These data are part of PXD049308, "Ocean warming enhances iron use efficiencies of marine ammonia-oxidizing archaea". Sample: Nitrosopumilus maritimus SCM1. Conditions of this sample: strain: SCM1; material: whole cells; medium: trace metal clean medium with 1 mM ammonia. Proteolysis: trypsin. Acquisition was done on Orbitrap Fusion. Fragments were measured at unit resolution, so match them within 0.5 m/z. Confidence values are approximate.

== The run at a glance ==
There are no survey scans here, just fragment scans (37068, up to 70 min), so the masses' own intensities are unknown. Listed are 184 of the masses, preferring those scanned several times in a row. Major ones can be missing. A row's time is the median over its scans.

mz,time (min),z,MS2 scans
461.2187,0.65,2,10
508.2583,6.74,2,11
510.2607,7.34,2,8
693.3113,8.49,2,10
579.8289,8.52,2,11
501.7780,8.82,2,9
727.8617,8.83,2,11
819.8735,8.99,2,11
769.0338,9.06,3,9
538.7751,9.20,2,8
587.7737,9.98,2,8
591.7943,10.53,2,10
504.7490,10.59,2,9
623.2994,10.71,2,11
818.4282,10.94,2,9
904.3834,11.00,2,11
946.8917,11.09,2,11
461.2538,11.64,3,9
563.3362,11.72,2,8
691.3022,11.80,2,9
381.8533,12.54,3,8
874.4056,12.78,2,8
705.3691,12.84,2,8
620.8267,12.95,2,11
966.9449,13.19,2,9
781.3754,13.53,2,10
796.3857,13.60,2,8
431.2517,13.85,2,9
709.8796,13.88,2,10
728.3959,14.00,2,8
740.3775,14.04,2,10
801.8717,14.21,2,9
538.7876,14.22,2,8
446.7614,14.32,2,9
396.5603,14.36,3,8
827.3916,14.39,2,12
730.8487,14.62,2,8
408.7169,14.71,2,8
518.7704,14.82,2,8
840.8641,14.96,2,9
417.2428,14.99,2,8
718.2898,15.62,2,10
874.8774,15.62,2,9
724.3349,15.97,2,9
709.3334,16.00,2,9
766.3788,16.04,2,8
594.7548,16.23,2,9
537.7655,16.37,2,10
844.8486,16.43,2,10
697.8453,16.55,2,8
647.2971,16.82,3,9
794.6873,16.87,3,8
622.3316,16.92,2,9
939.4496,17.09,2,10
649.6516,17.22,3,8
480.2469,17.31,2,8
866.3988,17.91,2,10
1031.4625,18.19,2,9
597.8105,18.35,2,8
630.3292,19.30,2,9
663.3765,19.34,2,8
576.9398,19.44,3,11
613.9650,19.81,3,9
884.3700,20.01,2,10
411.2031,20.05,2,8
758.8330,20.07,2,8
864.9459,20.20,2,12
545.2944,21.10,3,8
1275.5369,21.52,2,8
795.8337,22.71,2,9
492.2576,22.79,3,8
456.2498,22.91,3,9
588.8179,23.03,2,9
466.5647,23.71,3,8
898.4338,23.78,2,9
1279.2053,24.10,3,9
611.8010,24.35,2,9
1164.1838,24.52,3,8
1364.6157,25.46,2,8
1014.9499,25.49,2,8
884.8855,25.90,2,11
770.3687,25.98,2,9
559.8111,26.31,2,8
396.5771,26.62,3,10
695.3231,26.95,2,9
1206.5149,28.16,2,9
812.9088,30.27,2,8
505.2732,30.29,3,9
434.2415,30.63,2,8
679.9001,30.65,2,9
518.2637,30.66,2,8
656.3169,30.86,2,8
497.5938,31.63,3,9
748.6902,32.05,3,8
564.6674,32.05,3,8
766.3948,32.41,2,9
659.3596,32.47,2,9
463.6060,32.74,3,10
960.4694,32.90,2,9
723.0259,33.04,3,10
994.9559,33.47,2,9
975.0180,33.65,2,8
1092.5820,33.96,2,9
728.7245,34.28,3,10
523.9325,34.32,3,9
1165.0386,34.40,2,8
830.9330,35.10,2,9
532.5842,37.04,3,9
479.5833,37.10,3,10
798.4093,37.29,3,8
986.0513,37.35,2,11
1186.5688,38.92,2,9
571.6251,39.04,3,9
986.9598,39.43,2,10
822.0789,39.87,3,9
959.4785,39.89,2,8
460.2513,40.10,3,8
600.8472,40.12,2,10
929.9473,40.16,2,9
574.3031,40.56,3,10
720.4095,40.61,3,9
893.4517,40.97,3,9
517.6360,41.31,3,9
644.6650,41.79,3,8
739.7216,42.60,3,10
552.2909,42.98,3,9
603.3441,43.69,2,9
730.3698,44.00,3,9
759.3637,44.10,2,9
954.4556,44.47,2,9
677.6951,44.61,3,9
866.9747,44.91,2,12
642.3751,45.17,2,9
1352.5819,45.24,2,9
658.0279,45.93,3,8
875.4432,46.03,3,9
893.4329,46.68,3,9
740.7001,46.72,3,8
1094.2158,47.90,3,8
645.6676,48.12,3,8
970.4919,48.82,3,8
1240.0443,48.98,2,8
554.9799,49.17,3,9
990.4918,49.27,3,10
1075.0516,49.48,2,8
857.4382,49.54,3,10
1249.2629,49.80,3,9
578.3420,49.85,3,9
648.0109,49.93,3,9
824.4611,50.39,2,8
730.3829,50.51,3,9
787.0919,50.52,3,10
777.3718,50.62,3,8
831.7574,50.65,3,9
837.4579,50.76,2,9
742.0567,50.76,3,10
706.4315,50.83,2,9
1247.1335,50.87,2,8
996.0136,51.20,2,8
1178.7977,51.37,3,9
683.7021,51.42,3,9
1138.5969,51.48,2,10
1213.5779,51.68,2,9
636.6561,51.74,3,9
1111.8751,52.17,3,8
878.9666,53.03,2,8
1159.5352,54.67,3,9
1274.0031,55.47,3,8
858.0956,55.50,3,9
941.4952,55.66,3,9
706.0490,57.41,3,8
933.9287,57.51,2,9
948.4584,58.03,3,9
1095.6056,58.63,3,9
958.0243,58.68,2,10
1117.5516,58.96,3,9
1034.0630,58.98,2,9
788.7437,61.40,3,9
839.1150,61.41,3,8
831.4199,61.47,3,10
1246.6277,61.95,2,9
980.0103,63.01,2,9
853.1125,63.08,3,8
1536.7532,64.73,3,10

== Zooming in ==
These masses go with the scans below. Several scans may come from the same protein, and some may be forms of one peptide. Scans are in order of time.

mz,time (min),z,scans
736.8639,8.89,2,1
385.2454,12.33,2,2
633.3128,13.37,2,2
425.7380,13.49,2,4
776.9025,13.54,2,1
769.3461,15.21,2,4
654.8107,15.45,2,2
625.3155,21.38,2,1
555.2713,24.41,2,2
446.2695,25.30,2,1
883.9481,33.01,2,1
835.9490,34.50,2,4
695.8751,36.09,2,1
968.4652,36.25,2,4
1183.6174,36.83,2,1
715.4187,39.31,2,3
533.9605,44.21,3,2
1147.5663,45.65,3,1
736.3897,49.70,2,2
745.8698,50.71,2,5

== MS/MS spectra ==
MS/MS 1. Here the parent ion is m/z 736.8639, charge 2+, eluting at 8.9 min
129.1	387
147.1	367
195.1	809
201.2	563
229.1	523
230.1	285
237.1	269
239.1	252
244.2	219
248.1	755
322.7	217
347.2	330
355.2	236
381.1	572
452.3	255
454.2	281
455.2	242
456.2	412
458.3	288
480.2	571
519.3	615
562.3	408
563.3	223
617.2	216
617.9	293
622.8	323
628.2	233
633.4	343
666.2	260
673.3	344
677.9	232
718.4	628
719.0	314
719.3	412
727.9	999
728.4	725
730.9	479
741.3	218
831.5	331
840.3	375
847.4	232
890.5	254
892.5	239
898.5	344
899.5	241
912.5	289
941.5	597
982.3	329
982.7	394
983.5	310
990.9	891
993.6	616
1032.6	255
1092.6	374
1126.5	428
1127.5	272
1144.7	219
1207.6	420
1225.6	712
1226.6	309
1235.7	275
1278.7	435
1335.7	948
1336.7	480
Peaks accounted for: 147.1 (y1), 347.2 (y3), 562.3 (y6), 633.4 (y7), 892.5 (y9), 993.6 (y10), 1092.6 (y11), 1207.6 (y12), 1278.7 (y13), 1335.7 (y14), 195.1 (b2), 381.1 (b4), 480.2 (b5), 741.3 (b7), 840.3 (b8), 456.2 (b9 2+), 1126.5 (b12), 1225.6 (b13), 129.1 (y1-H2O), 458.3 (y5-NH3), 452.3 (a5), 248.1 (y2 or b3-H2O), 727.9 (p-H2O 2+), 1127.5 (b12 iso1), 1226.6 (b13 iso1), 1336.7 (y14 iso1)
Leading candidate: HGADVTC(cam)VASGAVTK [high, 99%]
Protein: Coenzyme A biosynthesis bifunctional protein CoaBC (coaBC, A9A2U0)

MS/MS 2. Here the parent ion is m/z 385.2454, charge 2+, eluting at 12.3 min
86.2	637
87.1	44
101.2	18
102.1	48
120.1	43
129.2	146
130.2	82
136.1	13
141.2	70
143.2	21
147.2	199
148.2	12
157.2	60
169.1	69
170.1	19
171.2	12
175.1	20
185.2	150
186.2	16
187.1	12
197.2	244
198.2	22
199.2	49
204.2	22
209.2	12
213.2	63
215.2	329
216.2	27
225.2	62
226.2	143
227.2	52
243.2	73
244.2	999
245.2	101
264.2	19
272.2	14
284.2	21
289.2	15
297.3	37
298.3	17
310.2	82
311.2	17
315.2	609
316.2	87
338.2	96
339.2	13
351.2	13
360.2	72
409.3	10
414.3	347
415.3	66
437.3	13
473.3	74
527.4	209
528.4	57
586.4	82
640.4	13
Peaks accounted for: 147.2 (y1), 244.2 (y2), 315.2 (y3), 414.3 (y4), 527.4 (y5), 243.2 (b2), 129.2 (y1-H2O), 226.2 (y2-H2O), 297.3 (y3-H2O), 225.2 (b2-H2O), 338.2 (b3-H2O), 102.1 (a1), 215.2 (a2), 86.2 (imm L/I), 415.3 (y4 iso1), 528.4 (y5 iso1)
Leading candidate: ELIVAPK [high, 99%]
Protein: Homoserine dehydrogenase (Nmar_0696, A9A4A3)

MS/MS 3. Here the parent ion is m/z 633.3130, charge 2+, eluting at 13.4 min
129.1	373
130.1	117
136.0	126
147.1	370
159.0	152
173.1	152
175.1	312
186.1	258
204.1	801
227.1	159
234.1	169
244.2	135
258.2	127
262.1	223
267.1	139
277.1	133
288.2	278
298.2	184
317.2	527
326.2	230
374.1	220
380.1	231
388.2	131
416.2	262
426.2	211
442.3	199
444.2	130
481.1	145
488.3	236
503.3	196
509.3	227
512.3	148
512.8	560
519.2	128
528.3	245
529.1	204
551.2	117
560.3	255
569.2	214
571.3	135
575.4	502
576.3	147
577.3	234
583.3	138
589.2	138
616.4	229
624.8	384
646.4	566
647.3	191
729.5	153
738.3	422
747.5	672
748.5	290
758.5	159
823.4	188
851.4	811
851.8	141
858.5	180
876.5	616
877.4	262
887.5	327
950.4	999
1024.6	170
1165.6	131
Peaks accounted for: 175.1 (y1), 288.2 (y2), 488.3 (y4), 575.4 (y5), 646.4 (y6), 747.5 (y7), 876.5 (y8), 512.3 (y9 2+), 129.1 (b2), 186.1 (b3), 519.2 (b6), 729.5 (y7-H2O), 858.5 (y8-H2O), 576.3 (y5 iso1), 647.3 (y6 iso1), 748.5 (y7 iso1), 877.4 (y8 iso1)
Leading candidate: GAGGM(ox)ETASSILR [high, 99%]
Protein: Homoserine dehydrogenase (Nmar_0696, A9A4A3)

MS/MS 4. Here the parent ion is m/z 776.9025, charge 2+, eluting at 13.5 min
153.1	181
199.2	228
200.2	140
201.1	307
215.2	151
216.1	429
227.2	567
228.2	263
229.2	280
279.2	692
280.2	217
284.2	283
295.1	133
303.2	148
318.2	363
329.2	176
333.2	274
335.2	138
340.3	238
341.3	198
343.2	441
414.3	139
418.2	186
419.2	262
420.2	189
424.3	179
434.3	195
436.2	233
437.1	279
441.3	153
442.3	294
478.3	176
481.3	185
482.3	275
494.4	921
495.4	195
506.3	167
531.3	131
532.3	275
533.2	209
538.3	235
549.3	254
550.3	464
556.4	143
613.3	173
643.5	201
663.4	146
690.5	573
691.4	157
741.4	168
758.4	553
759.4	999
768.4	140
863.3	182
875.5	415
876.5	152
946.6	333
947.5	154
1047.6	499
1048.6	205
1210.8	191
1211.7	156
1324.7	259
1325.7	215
Peaks accounted for: 284.2 (y2), 494.4 (y4), 690.5 (y6), 875.5 (y8), 946.6 (y9), 1047.6 (y10), 1210.8 (y11), 1324.7 (y12), 229.2 (b2), 343.2 (b3), 506.3 (b4), 863.3 (b8), 201.1 (a2), 478.3 (a4), 495.4 (y4 iso1), 691.4 (y6 iso1), 876.5 (y8 iso1), 947.5 (y9 iso1), 1048.6 (y10 iso1), 1211.7 (y11 iso1), 1325.7 (y12 iso1)
Leading candidate: PMNYTAGQPVPLHK [high, 99%]
Protein: 4Fe-4S ferredoxin iron-sulfur binding domain protein (Nmar_1537, A9A4X9)

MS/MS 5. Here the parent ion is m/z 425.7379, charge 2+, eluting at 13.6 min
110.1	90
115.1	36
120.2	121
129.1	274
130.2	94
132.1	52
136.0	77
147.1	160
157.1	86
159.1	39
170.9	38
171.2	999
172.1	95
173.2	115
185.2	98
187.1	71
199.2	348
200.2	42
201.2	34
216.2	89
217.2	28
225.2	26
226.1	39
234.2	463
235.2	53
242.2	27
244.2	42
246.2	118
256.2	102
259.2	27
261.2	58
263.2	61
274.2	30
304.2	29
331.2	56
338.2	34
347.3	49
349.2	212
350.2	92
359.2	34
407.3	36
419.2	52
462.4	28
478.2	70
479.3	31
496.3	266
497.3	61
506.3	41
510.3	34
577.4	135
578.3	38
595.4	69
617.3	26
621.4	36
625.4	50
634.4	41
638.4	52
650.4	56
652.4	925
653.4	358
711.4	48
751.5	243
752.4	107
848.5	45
Peaks accounted for: 147.1 (y1), 234.2 (y2), 349.2 (y3), 496.3 (y4), 595.4 (y5), 652.4 (y6), 751.5 (y7), 199.2 (b2), 256.2 (b3), 617.3 (b6), 129.1 (y1-H2O), 216.2 (y2-H2O), 331.2 (y3-H2O), 478.2 (y4-H2O), 577.4 (y5-H2O), 634.4 (y6-H2O), 171.2 (a2), 120.2 (imm F), 497.3 (y4 iso1), 653.4 (y6 iso1), 752.4 (y7 iso1)
Leading candidate: VVGVFDSK [high, 99%]
Protein: Homoserine dehydrogenase (Nmar_0696, A9A4A3)

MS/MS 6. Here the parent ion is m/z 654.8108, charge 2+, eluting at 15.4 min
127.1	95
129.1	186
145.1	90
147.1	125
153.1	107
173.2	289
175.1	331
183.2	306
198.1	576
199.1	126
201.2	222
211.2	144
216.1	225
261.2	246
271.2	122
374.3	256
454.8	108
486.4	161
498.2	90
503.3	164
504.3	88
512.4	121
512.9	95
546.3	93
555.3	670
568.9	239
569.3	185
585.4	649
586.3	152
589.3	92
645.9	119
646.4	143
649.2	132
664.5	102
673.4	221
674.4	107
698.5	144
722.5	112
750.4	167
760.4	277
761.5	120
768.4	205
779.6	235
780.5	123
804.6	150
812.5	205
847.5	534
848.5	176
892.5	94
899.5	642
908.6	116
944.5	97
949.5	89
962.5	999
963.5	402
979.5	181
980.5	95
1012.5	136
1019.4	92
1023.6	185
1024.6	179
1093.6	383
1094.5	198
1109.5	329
Peaks accounted for: 147.1 (y1), 261.2 (y2), 374.3 (y3), 503.3 (y4), 673.4 (y6), 760.4 (y7), 847.5 (y8), 962.5 (y9), 1093.6 (y10), 145.1 (b2), 216.1 (b3), 129.1 (y1-H2O), 944.5 (y9-H2O), 127.1 (b2-H2O), 198.1 (b3-H2O), 645.9 (p-H2O 2+), 674.4 (y6 iso1), 761.5 (y7 iso1), 848.5 (y8 iso1), 963.5 (y9 iso1), 1094.5 (y10 iso1)
Leading candidate: GSAMDSSGLELNK [high, 99%]
Protein: Homoserine dehydrogenase (Nmar_0696, A9A4A3)

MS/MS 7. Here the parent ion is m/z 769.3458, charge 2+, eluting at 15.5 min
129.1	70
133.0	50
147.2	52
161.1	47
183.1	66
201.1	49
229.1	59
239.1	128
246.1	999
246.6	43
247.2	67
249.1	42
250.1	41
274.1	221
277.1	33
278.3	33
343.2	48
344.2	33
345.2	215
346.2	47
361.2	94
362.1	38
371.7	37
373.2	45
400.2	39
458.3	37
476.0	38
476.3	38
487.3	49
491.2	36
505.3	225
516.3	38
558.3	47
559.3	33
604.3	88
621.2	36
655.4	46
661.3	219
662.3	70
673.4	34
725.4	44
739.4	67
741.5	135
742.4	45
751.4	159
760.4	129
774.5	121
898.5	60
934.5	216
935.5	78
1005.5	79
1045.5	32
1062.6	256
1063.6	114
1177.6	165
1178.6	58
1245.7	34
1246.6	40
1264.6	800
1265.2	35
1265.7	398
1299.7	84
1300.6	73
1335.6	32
Peaks accounted for: 147.2 (y1), 345.2 (y3), 505.3 (y4), 661.3 (y6), 774.5 (y7), 934.5 (y8), 1062.6 (y10), 1177.6 (y11), 1264.6 (y12), 274.1 (b2), 361.2 (b3), 476.3 (b4), 129.1 (y1-H2O), 487.3 (y4-H2O), 1045.5 (y10-NH3), 1246.6 (y12-H2O), 343.2 (b3-H2O), 458.3 (b4-H2O), 133.0 (a1), 246.1 (a2), 604.3 (b6 or y5), 760.4 (p-H2O 2+), 662.3 (y6 iso1), 935.5 (y8 iso1), 1063.6 (y10 iso1), 1178.6 (y11 iso1)
Leading candidate: C(cam)ISDGAC(cam)IGVC(cam)PTK [high, 99%]
Protein: 4Fe-4S ferredoxin iron-sulfur binding domain protein (Nmar_1537, A9A4X9)

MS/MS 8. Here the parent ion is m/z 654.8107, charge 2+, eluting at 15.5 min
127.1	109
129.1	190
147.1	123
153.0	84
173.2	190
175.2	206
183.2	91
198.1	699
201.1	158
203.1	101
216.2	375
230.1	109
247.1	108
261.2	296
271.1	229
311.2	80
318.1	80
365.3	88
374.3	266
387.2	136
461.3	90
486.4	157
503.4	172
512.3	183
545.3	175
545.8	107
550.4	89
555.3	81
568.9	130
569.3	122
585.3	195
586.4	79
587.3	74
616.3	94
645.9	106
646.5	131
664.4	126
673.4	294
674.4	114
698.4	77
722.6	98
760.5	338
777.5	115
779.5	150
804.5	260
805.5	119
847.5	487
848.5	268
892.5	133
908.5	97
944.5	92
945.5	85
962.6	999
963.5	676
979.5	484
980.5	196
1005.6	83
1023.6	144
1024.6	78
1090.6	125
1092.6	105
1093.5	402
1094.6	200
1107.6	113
The same precursor as scan 6 and at about the same time. The peaks in common include that scan's y2, y3, y4, y6, y7, y8, y9 and y10.
Peaks accounted for: 147.1 (y1), 261.2 (y2), 374.3 (y3), 503.4 (y4), 616.3 (y5), 673.4 (y6), 760.5 (y7), 847.5 (y8), 962.6 (y9), 1093.5 (y10), 216.2 (b3), 129.1 (y1-H2O), 944.5 (y9-H2O), 127.1 (b2-H2O), 198.1 (b3-H2O), 645.9 (p-H2O 2+), 674.4 (y6 iso1), 848.5 (y8 iso1), 963.5 (y9 iso1), 1094.6 (y10 iso1)
Leading candidate: GSAMDSSGLELNK [high, 99%]
Protein: Homoserine dehydrogenase (Nmar_0696, A9A4A3)

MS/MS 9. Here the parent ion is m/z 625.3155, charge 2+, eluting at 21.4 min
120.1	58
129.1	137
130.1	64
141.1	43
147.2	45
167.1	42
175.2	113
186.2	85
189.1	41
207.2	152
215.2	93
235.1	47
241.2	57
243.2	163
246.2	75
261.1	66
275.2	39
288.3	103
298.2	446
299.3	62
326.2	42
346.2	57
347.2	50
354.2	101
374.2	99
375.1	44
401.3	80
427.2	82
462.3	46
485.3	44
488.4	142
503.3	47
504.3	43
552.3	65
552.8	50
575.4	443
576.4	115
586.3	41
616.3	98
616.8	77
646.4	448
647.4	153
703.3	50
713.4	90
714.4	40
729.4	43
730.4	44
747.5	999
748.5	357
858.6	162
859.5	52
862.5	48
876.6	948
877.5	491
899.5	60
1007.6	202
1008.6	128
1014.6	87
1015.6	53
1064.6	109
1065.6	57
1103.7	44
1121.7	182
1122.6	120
Relative to scan 3, the neutral mass is about 15.99 Da lighter. The peaks in common include scan 3's b3, y1, y2, y4, y5, y6, y7 and y8. Shifted by that mass: that scan's b6 to 503.3.
Peaks accounted for: 175.2 (y1), 288.3 (y2), 401.3 (y3), 488.4 (y4), 575.4 (y5), 646.4 (y6), 747.5 (y7), 876.6 (y8), 1007.6 (y9), 1064.6 (y10), 1121.7 (y11), 129.1 (b2), 186.2 (b3), 243.2 (b4), 374.2 (b5), 503.3 (b6), 729.4 (y7-H2O), 730.4 (y7-NH3), 858.6 (y8-H2O), 1103.7 (y11-H2O), 485.3 (b6-H2O), 586.3 (b7-H2O), 215.2 (a4), 346.2 (a5), 616.3 (p-H2O 2+), 576.4 (y5 iso1), 647.4 (y6 iso1), 748.5 (y7 iso1), 877.5 (y8 iso1), 1008.6 (y9 iso1), 1065.6 (y10 iso1), 1122.6 (y11 iso1)
Leading candidate: GAGGMETASSILR [high, 99%]
Protein: Homoserine dehydrogenase (Nmar_0696, A9A4A3)

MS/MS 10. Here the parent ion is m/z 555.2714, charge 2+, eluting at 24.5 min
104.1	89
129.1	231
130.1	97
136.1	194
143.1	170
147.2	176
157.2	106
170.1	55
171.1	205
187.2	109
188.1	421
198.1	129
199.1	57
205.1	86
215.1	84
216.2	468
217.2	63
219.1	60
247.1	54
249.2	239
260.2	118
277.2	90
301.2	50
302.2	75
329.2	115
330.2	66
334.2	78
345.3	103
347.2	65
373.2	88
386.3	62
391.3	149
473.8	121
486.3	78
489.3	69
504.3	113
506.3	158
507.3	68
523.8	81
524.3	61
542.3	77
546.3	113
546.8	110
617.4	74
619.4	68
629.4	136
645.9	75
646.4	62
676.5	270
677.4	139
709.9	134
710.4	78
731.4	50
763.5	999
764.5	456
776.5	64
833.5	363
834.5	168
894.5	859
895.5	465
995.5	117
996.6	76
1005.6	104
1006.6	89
Peaks accounted for: 147.2 (y1), 260.2 (y2), 391.3 (y3), 506.3 (y4), 619.4 (y5), 676.5 (y6), 763.5 (y7), 894.5 (y8), 995.5 (y9), 216.2 (b2), 347.2 (b3), 129.1 (y1-H2O), 301.2 (y5-H2O 2+), 198.1 (b2-H2O), 329.2 (b3-H2O), 188.1 (a2), 373.2 (y3-H2O or y7-H2O 2+), 546.3 (p-H2O 2+), 104.1 (imm M), 507.3 (y4 iso1), 677.4 (y6 iso1), 764.5 (y7 iso1), 895.5 (y8 iso1), 996.6 (y9 iso1)
Leading candidate: NTMSGIDMLK [high, 99%]
Protein: Homoserine dehydrogenase (Nmar_0696, A9A4A3)

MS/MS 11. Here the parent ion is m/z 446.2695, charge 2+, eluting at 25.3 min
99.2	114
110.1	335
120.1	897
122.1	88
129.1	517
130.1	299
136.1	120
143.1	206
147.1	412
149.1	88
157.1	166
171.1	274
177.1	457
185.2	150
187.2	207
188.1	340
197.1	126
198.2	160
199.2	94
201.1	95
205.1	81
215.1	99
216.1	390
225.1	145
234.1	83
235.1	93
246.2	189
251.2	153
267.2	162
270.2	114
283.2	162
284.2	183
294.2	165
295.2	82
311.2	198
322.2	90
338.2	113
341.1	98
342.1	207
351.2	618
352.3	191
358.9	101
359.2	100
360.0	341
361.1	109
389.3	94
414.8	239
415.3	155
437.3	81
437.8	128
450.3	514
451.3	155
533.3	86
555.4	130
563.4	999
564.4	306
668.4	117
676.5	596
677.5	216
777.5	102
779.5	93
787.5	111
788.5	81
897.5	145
Peaks accounted for: 147.1 (y1), 294.2 (y2), 351.2 (y3), 450.3 (y4), 563.4 (y5), 676.5 (y6), 777.5 (y7), 389.3 (y7 2+), 216.1 (b2), 129.1 (y1-H2O), 198.2 (b2-H2O), 311.2 (b3-H2O), 188.1 (a2), 437.3 (p-H2O 2+), 120.1 (imm F), 352.3 (y3 iso1), 451.3 (y4 iso1), 564.4 (y5 iso1), 677.5 (y6 iso1)
Leading candidate: NTILVGFK [high, 99%]
Protein: Coenzyme A biosynthesis bifunctional protein CoaBC (coaBC, A9A2U0)

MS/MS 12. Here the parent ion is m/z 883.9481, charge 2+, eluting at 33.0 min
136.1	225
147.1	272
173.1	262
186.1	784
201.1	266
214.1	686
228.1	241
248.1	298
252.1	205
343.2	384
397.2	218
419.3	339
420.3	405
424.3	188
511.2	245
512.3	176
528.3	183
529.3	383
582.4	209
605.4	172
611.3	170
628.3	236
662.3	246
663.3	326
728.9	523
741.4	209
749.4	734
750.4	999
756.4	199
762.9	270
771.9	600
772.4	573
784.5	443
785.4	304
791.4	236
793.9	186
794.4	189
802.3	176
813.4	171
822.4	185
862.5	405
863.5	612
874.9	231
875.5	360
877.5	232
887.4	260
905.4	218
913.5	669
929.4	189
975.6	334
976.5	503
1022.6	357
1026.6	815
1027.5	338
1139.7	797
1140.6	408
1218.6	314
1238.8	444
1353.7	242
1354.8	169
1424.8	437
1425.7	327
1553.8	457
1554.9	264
Peaks accounted for: 147.1 (y1), 424.3 (y3), 582.4 (y5), 784.5 (y7), 913.5 (y8), 1026.6 (y9), 1139.7 (y10), 1238.8 (y11), 1353.7 (y12), 1424.8 (y13), 1553.8 (y14), 214.1 (b2), 343.2 (b3), 529.3 (b5), 628.3 (b6), 741.4 (b7), 397.2 (b4-NH3), 611.3 (b6-NH3), 186.1 (a2), 511.2 (b5-H2O or y4), 874.9 (p-H2O 2+), 136.1 (imm Y), 1027.5 (y9 iso1), 1140.6 (y10 iso1), 1354.8 (y12 iso1), 1425.7 (y13 iso1), 1554.9 (y14 iso1)
Leading candidate: NVEADVLIETTASNYK [high, 99%]
Protein: Homoserine dehydrogenase (Nmar_0696, A9A4A3)

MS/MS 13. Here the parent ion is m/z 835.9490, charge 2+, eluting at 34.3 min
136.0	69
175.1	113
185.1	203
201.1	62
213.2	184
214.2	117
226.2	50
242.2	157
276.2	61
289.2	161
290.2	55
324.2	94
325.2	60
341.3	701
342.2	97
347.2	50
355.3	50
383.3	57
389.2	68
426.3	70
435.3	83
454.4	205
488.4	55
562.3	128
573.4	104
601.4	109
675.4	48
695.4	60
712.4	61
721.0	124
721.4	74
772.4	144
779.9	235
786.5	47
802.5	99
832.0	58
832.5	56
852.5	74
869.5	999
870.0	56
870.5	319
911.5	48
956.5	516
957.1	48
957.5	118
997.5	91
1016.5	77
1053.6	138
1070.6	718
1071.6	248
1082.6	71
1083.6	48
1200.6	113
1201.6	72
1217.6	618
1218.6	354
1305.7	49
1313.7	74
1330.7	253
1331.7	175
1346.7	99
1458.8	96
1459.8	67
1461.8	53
Peaks accounted for: 175.1 (y1), 290.2 (y2), 347.2 (y3), 562.3 (y5), 675.4 (y6), 772.4 (y7), 869.5 (y8), 435.3 (y8 2+), 956.5 (y9), 1070.6 (y10), 1217.6 (y11), 1330.7 (y12), 1458.8 (y13), 786.5 (y14 2+), 213.2 (b2), 341.3 (b3), 454.4 (b4), 601.4 (b5), 802.5 (b7), 852.5 (y8-NH3), 1053.6 (y10-NH3), 1200.6 (y11-NH3), 1313.7 (y12-NH3), 721.0 (y13-H2O 2+), 324.2 (b3-NH3), 185.1 (a2), 573.4 (a5), 1071.6 (y10 iso1), 1201.6 (y11-NH3 iso1), 1218.6 (y11 iso1), 1331.7 (y12 iso1), 1459.8 (y13 iso1)
Leading candidate: VIQLFNSPPLNTGDR [high, 99%]
Protein: Blue (Type 1) copper domain protein (Nmar_1307, A9A2G4)

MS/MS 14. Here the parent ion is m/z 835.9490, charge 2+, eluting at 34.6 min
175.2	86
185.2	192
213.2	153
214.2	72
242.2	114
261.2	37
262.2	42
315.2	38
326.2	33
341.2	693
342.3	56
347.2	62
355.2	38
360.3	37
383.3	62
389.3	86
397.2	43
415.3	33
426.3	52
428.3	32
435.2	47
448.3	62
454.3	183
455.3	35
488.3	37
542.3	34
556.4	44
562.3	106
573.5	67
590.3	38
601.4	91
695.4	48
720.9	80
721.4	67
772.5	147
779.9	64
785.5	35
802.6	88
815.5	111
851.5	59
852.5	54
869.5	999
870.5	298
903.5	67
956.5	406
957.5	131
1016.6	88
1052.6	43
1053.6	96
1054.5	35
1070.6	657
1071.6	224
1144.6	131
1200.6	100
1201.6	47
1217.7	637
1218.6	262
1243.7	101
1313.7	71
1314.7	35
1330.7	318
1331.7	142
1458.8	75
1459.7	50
The same precursor as scan 13 and at about the same time. Shared peaks include that scan's y7, y8, y8 2+, y9, y10, y11, y12 and y13.
Peaks accounted for: 175.2 (y1), 347.2 (y3), 448.3 (y4), 562.3 (y5), 772.5 (y7), 869.5 (y8), 435.2 (y8 2+), 956.5 (y9), 1070.6 (y10), 1217.7 (y11), 1330.7 (y12), 1458.8 (y13), 213.2 (b2), 341.2 (b3), 454.3 (b4), 601.4 (b5), 802.6 (b7), 851.5 (y8-H2O), 1052.6 (y10-H2O), 1053.6 (y10-NH3), 1200.6 (y11-NH3), 1313.7 (y12-NH3), 720.9 (y13-H2O 2+), 785.5 (b7-NH3), 185.2 (a2), 426.3 (a4), 573.5 (a5), 455.3 (b4 iso1), 870.5 (y8 iso1), 957.5 (y9 iso1), 1054.5 (y10-NH3 iso1), 1071.6 (y10 iso1), 1201.6 (y11-NH3 iso1), 1218.6 (y11 iso1), 1314.7 (y12-NH3 iso1), 1331.7 (y12 iso1), 1459.7 (y13 iso1)
Leading candidate: VIQLFNSPPLNTGDR [high, 99%]
Protein: Blue (Type 1) copper domain protein (Nmar_1307, A9A2G4)

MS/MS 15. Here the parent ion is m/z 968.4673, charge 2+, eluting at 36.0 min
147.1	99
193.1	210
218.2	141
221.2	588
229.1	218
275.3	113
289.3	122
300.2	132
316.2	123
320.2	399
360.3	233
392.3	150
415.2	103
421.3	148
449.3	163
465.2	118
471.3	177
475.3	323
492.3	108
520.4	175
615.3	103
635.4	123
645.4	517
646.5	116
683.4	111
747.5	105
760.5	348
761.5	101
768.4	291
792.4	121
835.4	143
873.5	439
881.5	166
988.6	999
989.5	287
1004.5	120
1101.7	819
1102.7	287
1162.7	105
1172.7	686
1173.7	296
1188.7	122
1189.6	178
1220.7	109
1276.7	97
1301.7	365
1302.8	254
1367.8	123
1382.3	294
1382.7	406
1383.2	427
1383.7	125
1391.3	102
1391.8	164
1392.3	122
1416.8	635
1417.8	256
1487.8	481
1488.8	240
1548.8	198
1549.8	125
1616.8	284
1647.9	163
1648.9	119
Peaks accounted for: 147.1 (y1), 218.2 (y2), 289.3 (y3), 360.3 (y4), 475.3 (y5), 645.4 (y7), 760.5 (y8), 873.5 (y9), 988.6 (y10), 1101.7 (y11), 1172.7 (y12), 1301.7 (y13), 1416.8 (y14), 1487.8 (y15), 1616.8 (y16), 221.2 (b2), 320.2 (b3), 449.3 (b4), 520.4 (b5), 635.4 (b6), 835.4 (b8), 1647.9 (b16), 193.1 (a2), 421.3 (a4), 492.3 (a5), 1548.8 (a15), 646.5 (y7 iso1), 761.5 (y8 iso1), 989.5 (y10 iso1), 1102.7 (y11 iso1), 1173.7 (y12 iso1), 1302.8 (y13 iso1), 1417.8 (y14 iso1), 1488.8 (y15 iso1), 1648.9 (b16 iso1)
Leading candidate: GYVEADEALDLDGLDAAAK [high, 99%]
Protein: Homoserine dehydrogenase (Nmar_0696, A9A4A3)

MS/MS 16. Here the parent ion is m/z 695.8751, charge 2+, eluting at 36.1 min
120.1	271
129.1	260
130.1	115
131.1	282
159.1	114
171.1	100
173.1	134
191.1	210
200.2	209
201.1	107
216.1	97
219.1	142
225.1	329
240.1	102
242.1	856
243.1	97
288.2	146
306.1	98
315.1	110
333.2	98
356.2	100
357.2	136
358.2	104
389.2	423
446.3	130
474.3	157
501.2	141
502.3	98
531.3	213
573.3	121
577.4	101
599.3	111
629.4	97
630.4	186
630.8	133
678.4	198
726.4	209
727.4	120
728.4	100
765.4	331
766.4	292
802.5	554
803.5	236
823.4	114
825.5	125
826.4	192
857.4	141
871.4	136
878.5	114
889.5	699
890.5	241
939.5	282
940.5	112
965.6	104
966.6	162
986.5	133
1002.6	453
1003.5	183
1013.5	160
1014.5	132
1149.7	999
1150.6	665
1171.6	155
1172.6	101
Peaks accounted for: 333.2 (y3), 446.3 (y4), 577.4 (y5), 802.5 (y7), 889.5 (y8), 1002.6 (y9), 1149.7 (y10), 242.1 (b2), 389.2 (b3), 129.1 (y1-H2O), 871.4 (y8-H2O), 225.1 (b2-NH3), 474.3 (a4), 120.1 (imm F), 803.5 (y7 iso1), 890.5 (y8 iso1), 1003.5 (y9 iso1), 1150.6 (y10 iso1)
Leading candidate: IQFLSPQMIEGK [high, 99%]
Protein: Coenzyme A biosynthesis bifunctional protein CoaBC (coaBC, A9A2U0)

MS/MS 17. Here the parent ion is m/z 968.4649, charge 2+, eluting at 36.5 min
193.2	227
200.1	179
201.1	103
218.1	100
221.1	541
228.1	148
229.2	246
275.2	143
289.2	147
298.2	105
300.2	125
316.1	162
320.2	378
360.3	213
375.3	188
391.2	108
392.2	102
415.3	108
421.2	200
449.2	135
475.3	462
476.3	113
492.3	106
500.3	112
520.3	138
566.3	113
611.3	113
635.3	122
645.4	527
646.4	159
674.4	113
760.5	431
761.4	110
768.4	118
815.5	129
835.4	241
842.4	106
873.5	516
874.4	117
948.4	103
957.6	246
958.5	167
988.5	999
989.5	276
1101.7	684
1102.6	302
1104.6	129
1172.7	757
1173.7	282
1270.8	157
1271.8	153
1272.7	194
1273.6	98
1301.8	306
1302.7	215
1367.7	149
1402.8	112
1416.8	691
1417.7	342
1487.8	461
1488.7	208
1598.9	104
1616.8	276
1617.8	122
Same precursor as scan 15. Recurring here: scan 15's y9, y10, y11, y12, y13, y14, y15 and y16.
Peaks accounted for: 218.1 (y2), 289.2 (y3), 360.3 (y4), 475.3 (y5), 645.4 (y7), 760.5 (y8), 873.5 (y9), 988.5 (y10), 1101.7 (y11), 1172.7 (y12), 1301.8 (y13), 1416.8 (y14), 1487.8 (y15), 1616.8 (y16), 221.1 (b2), 320.2 (b3), 449.2 (b4), 520.3 (b5), 635.3 (b6), 835.4 (b8), 948.4 (b9), 200.1 (y2-H2O), 193.2 (a2), 421.2 (a4), 492.3 (a5), 476.3 (y5 iso1), 646.4 (y7 iso1), 761.4 (y8 iso1), 874.4 (y9 iso1), 989.5 (y10 iso1), 1102.6 (y11 iso1), 1173.7 (y12 iso1), 1302.7 (y13 iso1), 1417.7 (y14 iso1), 1488.7 (y15 iso1), 1617.8 (y16 iso1)
Leading candidate: GYVEADEALDLDGLDAAAK [high, 99%]
Protein: Homoserine dehydrogenase (Nmar_0696, A9A4A3)

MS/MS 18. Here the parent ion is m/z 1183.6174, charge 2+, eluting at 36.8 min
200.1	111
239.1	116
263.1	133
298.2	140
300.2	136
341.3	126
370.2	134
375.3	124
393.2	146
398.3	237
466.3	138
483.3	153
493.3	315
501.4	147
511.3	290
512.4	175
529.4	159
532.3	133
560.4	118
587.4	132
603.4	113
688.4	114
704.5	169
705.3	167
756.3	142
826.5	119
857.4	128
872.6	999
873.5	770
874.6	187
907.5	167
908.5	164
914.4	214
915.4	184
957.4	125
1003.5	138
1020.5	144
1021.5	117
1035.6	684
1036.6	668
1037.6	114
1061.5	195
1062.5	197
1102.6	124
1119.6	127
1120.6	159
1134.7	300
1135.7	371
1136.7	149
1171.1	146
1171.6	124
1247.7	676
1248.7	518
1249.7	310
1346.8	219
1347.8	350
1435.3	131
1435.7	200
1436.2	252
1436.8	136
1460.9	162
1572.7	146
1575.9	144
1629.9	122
Peaks accounted for: 532.3 (y5), 603.4 (y6), 704.5 (y7), 872.6 (y9), 1035.6 (y10), 1134.7 (y11), 1247.7 (y12), 1346.8 (y13), 300.2 (b3), 907.5 (b8), 1020.5 (b9), 1119.6 (b10), 560.4 (b5-NH3), 688.4 (b6-NH3), 1003.5 (b9-NH3), 1102.6 (b10-NH3), 1021.5 (b9 iso1), 1248.7 (y12 iso1)
Leading candidate: LADYNQSDLVIVYPATANTLGK [high, 99%]
Protein: Coenzyme A biosynthesis bifunctional protein CoaBC (coaBC, A9A2U0)

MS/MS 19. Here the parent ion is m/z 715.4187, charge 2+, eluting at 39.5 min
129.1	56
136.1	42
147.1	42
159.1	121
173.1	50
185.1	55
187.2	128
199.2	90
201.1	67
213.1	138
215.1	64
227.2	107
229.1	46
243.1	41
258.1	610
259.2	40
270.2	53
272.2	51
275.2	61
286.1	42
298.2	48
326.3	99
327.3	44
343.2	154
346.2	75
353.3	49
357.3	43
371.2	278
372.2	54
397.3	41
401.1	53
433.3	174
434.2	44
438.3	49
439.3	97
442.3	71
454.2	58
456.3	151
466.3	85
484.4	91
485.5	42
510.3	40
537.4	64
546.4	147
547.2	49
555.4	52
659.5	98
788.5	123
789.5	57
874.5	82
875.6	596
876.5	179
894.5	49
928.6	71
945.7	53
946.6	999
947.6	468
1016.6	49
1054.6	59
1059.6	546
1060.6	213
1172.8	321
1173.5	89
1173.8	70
Peaks accounted for: 147.1 (y1), 275.2 (y3), 346.2 (y4), 433.3 (y5), 546.4 (y6), 659.5 (y7), 788.5 (y8), 875.6 (y9), 438.3 (y9 2+), 946.6 (y10), 1059.6 (y11), 1172.8 (y12), 159.1 (b2), 258.1 (b3), 371.2 (b4), 484.4 (b5), 555.4 (b6), 129.1 (y1-H2O), 201.1 (y2-NH3), 928.6 (y10-H2O), 353.3 (b4-H2O), 466.3 (b5-H2O), 537.4 (b6-H2O), 343.2 (a4), 456.3 (a5), 372.2 (b4 iso1), 434.2 (y5 iso1), 547.2 (y6 iso1), 789.5 (y8 iso1), 876.5 (y9 iso1), 947.6 (y10 iso1), 1060.6 (y11 iso1)
Leading candidate: TGVLLASELISAGAK [high, 99%]
Protein: Coenzyme A biosynthesis bifunctional protein CoaBC (coaBC, A9A2U0)

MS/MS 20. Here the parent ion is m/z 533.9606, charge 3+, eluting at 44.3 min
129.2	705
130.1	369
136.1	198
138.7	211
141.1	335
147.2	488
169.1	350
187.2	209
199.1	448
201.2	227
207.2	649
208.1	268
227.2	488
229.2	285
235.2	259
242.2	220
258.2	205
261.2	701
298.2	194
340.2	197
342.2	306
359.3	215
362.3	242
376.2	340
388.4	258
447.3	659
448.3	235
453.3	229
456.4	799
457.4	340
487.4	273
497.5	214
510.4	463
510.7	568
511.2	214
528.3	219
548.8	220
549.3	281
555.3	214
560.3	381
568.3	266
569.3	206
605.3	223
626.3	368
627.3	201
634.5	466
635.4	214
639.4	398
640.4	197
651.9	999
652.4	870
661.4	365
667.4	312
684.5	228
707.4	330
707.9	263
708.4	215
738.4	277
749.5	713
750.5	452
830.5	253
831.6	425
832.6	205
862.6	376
Peaks accounted for: 147.2 (y1), 388.4 (y3), 487.4 (y4), 634.5 (y5), 749.5 (y6), 862.6 (y7), 651.9 (y11 2+), 510.4 (y13 3+), 169.1 (b2), 298.2 (b3), 639.4 (b6), 738.4 (b7), 129.2 (y1-H2O), 141.1 (a2), 528.3 (p-H2O 3+), 635.4 (y5 iso1), 640.4 (b6 iso1), 750.5 (y6 iso1)
Leading candidate: APEPEDVLDFVLKK [high, 99%]
Protein: Coenzyme A biosynthesis bifunctional protein CoaBC (coaBC, A9A2U0)

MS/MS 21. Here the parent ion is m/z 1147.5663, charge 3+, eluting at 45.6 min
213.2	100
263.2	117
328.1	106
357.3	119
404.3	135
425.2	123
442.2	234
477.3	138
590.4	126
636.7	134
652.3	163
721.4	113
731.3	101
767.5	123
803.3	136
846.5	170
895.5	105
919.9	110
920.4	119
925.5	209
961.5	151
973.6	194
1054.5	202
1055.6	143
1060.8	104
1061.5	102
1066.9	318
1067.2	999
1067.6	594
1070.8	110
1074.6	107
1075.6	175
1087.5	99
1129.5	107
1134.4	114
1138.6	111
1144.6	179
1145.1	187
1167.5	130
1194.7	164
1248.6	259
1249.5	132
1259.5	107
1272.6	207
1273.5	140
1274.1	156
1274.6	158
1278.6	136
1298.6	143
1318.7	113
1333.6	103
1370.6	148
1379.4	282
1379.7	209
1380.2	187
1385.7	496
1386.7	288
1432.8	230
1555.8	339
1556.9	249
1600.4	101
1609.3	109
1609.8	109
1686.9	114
Peaks accounted for: 767.5 (y14 2+), 895.5 (y17 2+), 1087.5 (y21 2+), 1144.6 (y22 2+), 1274.6 (y24 2+), 1379.4 (y26 2+), 1067.2 (y30 3+), 1054.5 (b9), 1298.6 (b24 2+), 328.1 (y3-NH3), 1432.8 (b27-H2O 2+), 1055.6 (b9 iso1)
Leading candidate: EIPNDDPLC(cam)VNGTLNAIAFTSEHSGTQTIIGR [fairly high, 90%]
Protein: Homoserine dehydrogenase (Nmar_0696, A9A4A3)

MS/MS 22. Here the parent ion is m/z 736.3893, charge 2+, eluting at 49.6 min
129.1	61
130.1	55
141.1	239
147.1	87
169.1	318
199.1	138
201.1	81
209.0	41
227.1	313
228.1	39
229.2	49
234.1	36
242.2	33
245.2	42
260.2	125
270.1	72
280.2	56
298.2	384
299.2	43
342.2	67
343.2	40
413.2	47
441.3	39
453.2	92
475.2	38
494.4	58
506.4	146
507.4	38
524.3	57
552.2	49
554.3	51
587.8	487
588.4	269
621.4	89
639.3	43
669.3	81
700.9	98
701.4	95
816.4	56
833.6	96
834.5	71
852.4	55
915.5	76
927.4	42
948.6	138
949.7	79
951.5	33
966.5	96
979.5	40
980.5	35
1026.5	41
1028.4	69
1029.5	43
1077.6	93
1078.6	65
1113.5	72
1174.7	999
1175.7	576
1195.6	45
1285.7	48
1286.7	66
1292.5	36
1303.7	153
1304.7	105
Against scan 20, this peptide measures about 128.10 Da lighter. The peaks in common include that scan's b2, b3, b6 and y1. Moved by the same mass, divided by the ion's charge: that scan's y3 to 260.2 (y2 here), y5 to 506.4 (y4 here), y6 to 621.4 (y5 here), y11 2+ to 587.8 (y10 2+ here).
Peaks accounted for: 147.1 (y1), 260.2 (y2), 506.4 (y4), 621.4 (y5), 833.6 (y7), 948.6 (y8), 1077.6 (y9), 1174.7 (y10), 587.8 (y10 2+), 1303.7 (y11), 700.9 (y12 2+), 169.1 (b2), 298.2 (b3), 524.3 (b5), 639.3 (b6), 966.5 (b9), 1113.5 (b10), 129.1 (y1-H2O), 242.2 (y2-H2O), 816.4 (y7-NH3), 1285.7 (y11-H2O), 1286.7 (y11-NH3), 280.2 (b3-H2O), 1195.6 (b11-NH3), 141.1 (a2), 270.1 (a3), 507.4 (y4 iso1), 949.7 (y8 iso1), 1078.6 (y9 iso1), 1175.7 (y10 iso1), 1304.7 (y11 iso1)
Leading candidate: APEPEDVLDFVLK [high, 99%]
Protein: Coenzyme A biosynthesis bifunctional protein CoaBC (coaBC, A9A2U0)

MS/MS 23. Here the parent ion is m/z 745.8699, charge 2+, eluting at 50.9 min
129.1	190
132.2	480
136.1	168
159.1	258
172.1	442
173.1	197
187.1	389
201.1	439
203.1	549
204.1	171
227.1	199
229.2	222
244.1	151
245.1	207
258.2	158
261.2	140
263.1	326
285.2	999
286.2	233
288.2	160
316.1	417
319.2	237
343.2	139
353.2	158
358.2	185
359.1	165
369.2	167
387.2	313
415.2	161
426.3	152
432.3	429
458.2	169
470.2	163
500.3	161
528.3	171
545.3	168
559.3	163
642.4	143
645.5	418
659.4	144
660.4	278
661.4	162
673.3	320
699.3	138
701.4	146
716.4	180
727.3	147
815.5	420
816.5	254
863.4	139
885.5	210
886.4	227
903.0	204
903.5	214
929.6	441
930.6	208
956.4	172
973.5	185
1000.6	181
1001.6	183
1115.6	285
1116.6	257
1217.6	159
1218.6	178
Peaks accounted for: 132.2 (y1), 203.1 (y2), 172.1 (b2), 285.2 (b3), 432.3 (b4), 545.3 (b5), 659.4 (b6), 716.4 (b7), 973.5 (b9), 1217.6 (b11), 415.2 (b4-NH3), 528.3 (b5-NH3), 642.4 (b6-NH3), 699.3 (b7-NH3), 885.5 (b8-NH3), 956.4 (b9-NH3), 159.1 (imm W)
Leading candidate: NGIFINGWAEDAAL [high, 99%]
Protein: 4Fe-4S ferredoxin iron-sulfur binding domain protein (Nmar_1537, A9A4X9)

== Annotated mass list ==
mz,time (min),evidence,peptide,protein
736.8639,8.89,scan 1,HGADVTC(cam)VASGAVTK,coaBC
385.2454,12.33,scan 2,ELIVAPK,Homoserine dehydrogenase (A9A4A3)
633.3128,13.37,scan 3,GAGGM(ox)ETASSILR,Homoserine dehydrogenase (A9A4A3)
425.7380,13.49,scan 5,VVGVFDSK,Homoserine dehydrogenase (A9A4A3)
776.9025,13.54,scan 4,PMNYTAGQPVPLHK,4Fe-4S ferredoxin iron-sulfur binding domain protein (A9A4X9)
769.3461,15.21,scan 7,C(cam)ISDGAC(cam)IGVC(cam)PTK,4Fe-4S ferredoxin iron-sulfur binding domain protein (A9A4X9)
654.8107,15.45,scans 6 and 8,GSAMDSSGLELNK,Homoserine dehydrogenase (A9A4A3)
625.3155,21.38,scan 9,GAGGMETASSILR,Homoserine dehydrogenase (A9A4A3)
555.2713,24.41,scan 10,NTMSGIDMLK,Homoserine dehydrogenase (A9A4A3)
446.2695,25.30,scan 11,NTILVGFK,coaBC
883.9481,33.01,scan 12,NVEADVLIETTASNYK,Homoserine dehydrogenase (A9A4A3)
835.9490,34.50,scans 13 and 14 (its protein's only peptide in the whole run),VIQLFNSPPLNTGDR,Blue (Type 1) copper domain protein (A9A2G4) (rests on one peptide)
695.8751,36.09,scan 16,IQFLSPQMIEGK,coaBC
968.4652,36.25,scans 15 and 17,GYVEADEALDLDGLDAAAK,Homoserine dehydrogenase (A9A4A3)
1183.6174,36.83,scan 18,LADYNQSDLVIVYPATANTLGK,coaBC
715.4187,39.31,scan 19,TGVLLASELISAGAK,coaBC
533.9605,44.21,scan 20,APEPEDVLDFVLKK,coaBC
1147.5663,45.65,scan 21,EIPNDDPLC(cam)VNGTLNAIAFTSEHSGTQTIIGR,Homoserine dehydrogenase (A9A4A3)
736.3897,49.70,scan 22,APEPEDVLDFVLK,coaBC
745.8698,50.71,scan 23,NGIFINGWAEDAAL,4Fe-4S ferredoxin iron-sulfur binding domain protein (A9A4X9)

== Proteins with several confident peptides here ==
- Scans 1, 11, 16, 18, 19, 20 and 22: 7 peptides of Coenzyme A biosynthesis bifunctional protein CoaBC (coaBC, A9A2U0). These scans cover residues 51-65, 93-114, 165-176, 179-192, 229-243 and 331-338 of its 414 residues.
- Scans 2, 3, 5, 6, 8, 9, 10, 12, 15, 17 and 21: 8 peptides of Homoserine dehydrogenase (Nmar_0696, A9A4A3). These scans cover residues 36-56, 75-100, 205-223 and 273-324 of its 336 residues.
- Scans 4, 7 and 23: 3 peptides of 4Fe-4S ferredoxin iron-sulfur binding domain protein (Nmar_1537, A9A4X9). These scans cover residues 53-66 and 73-100 of its 100 residues.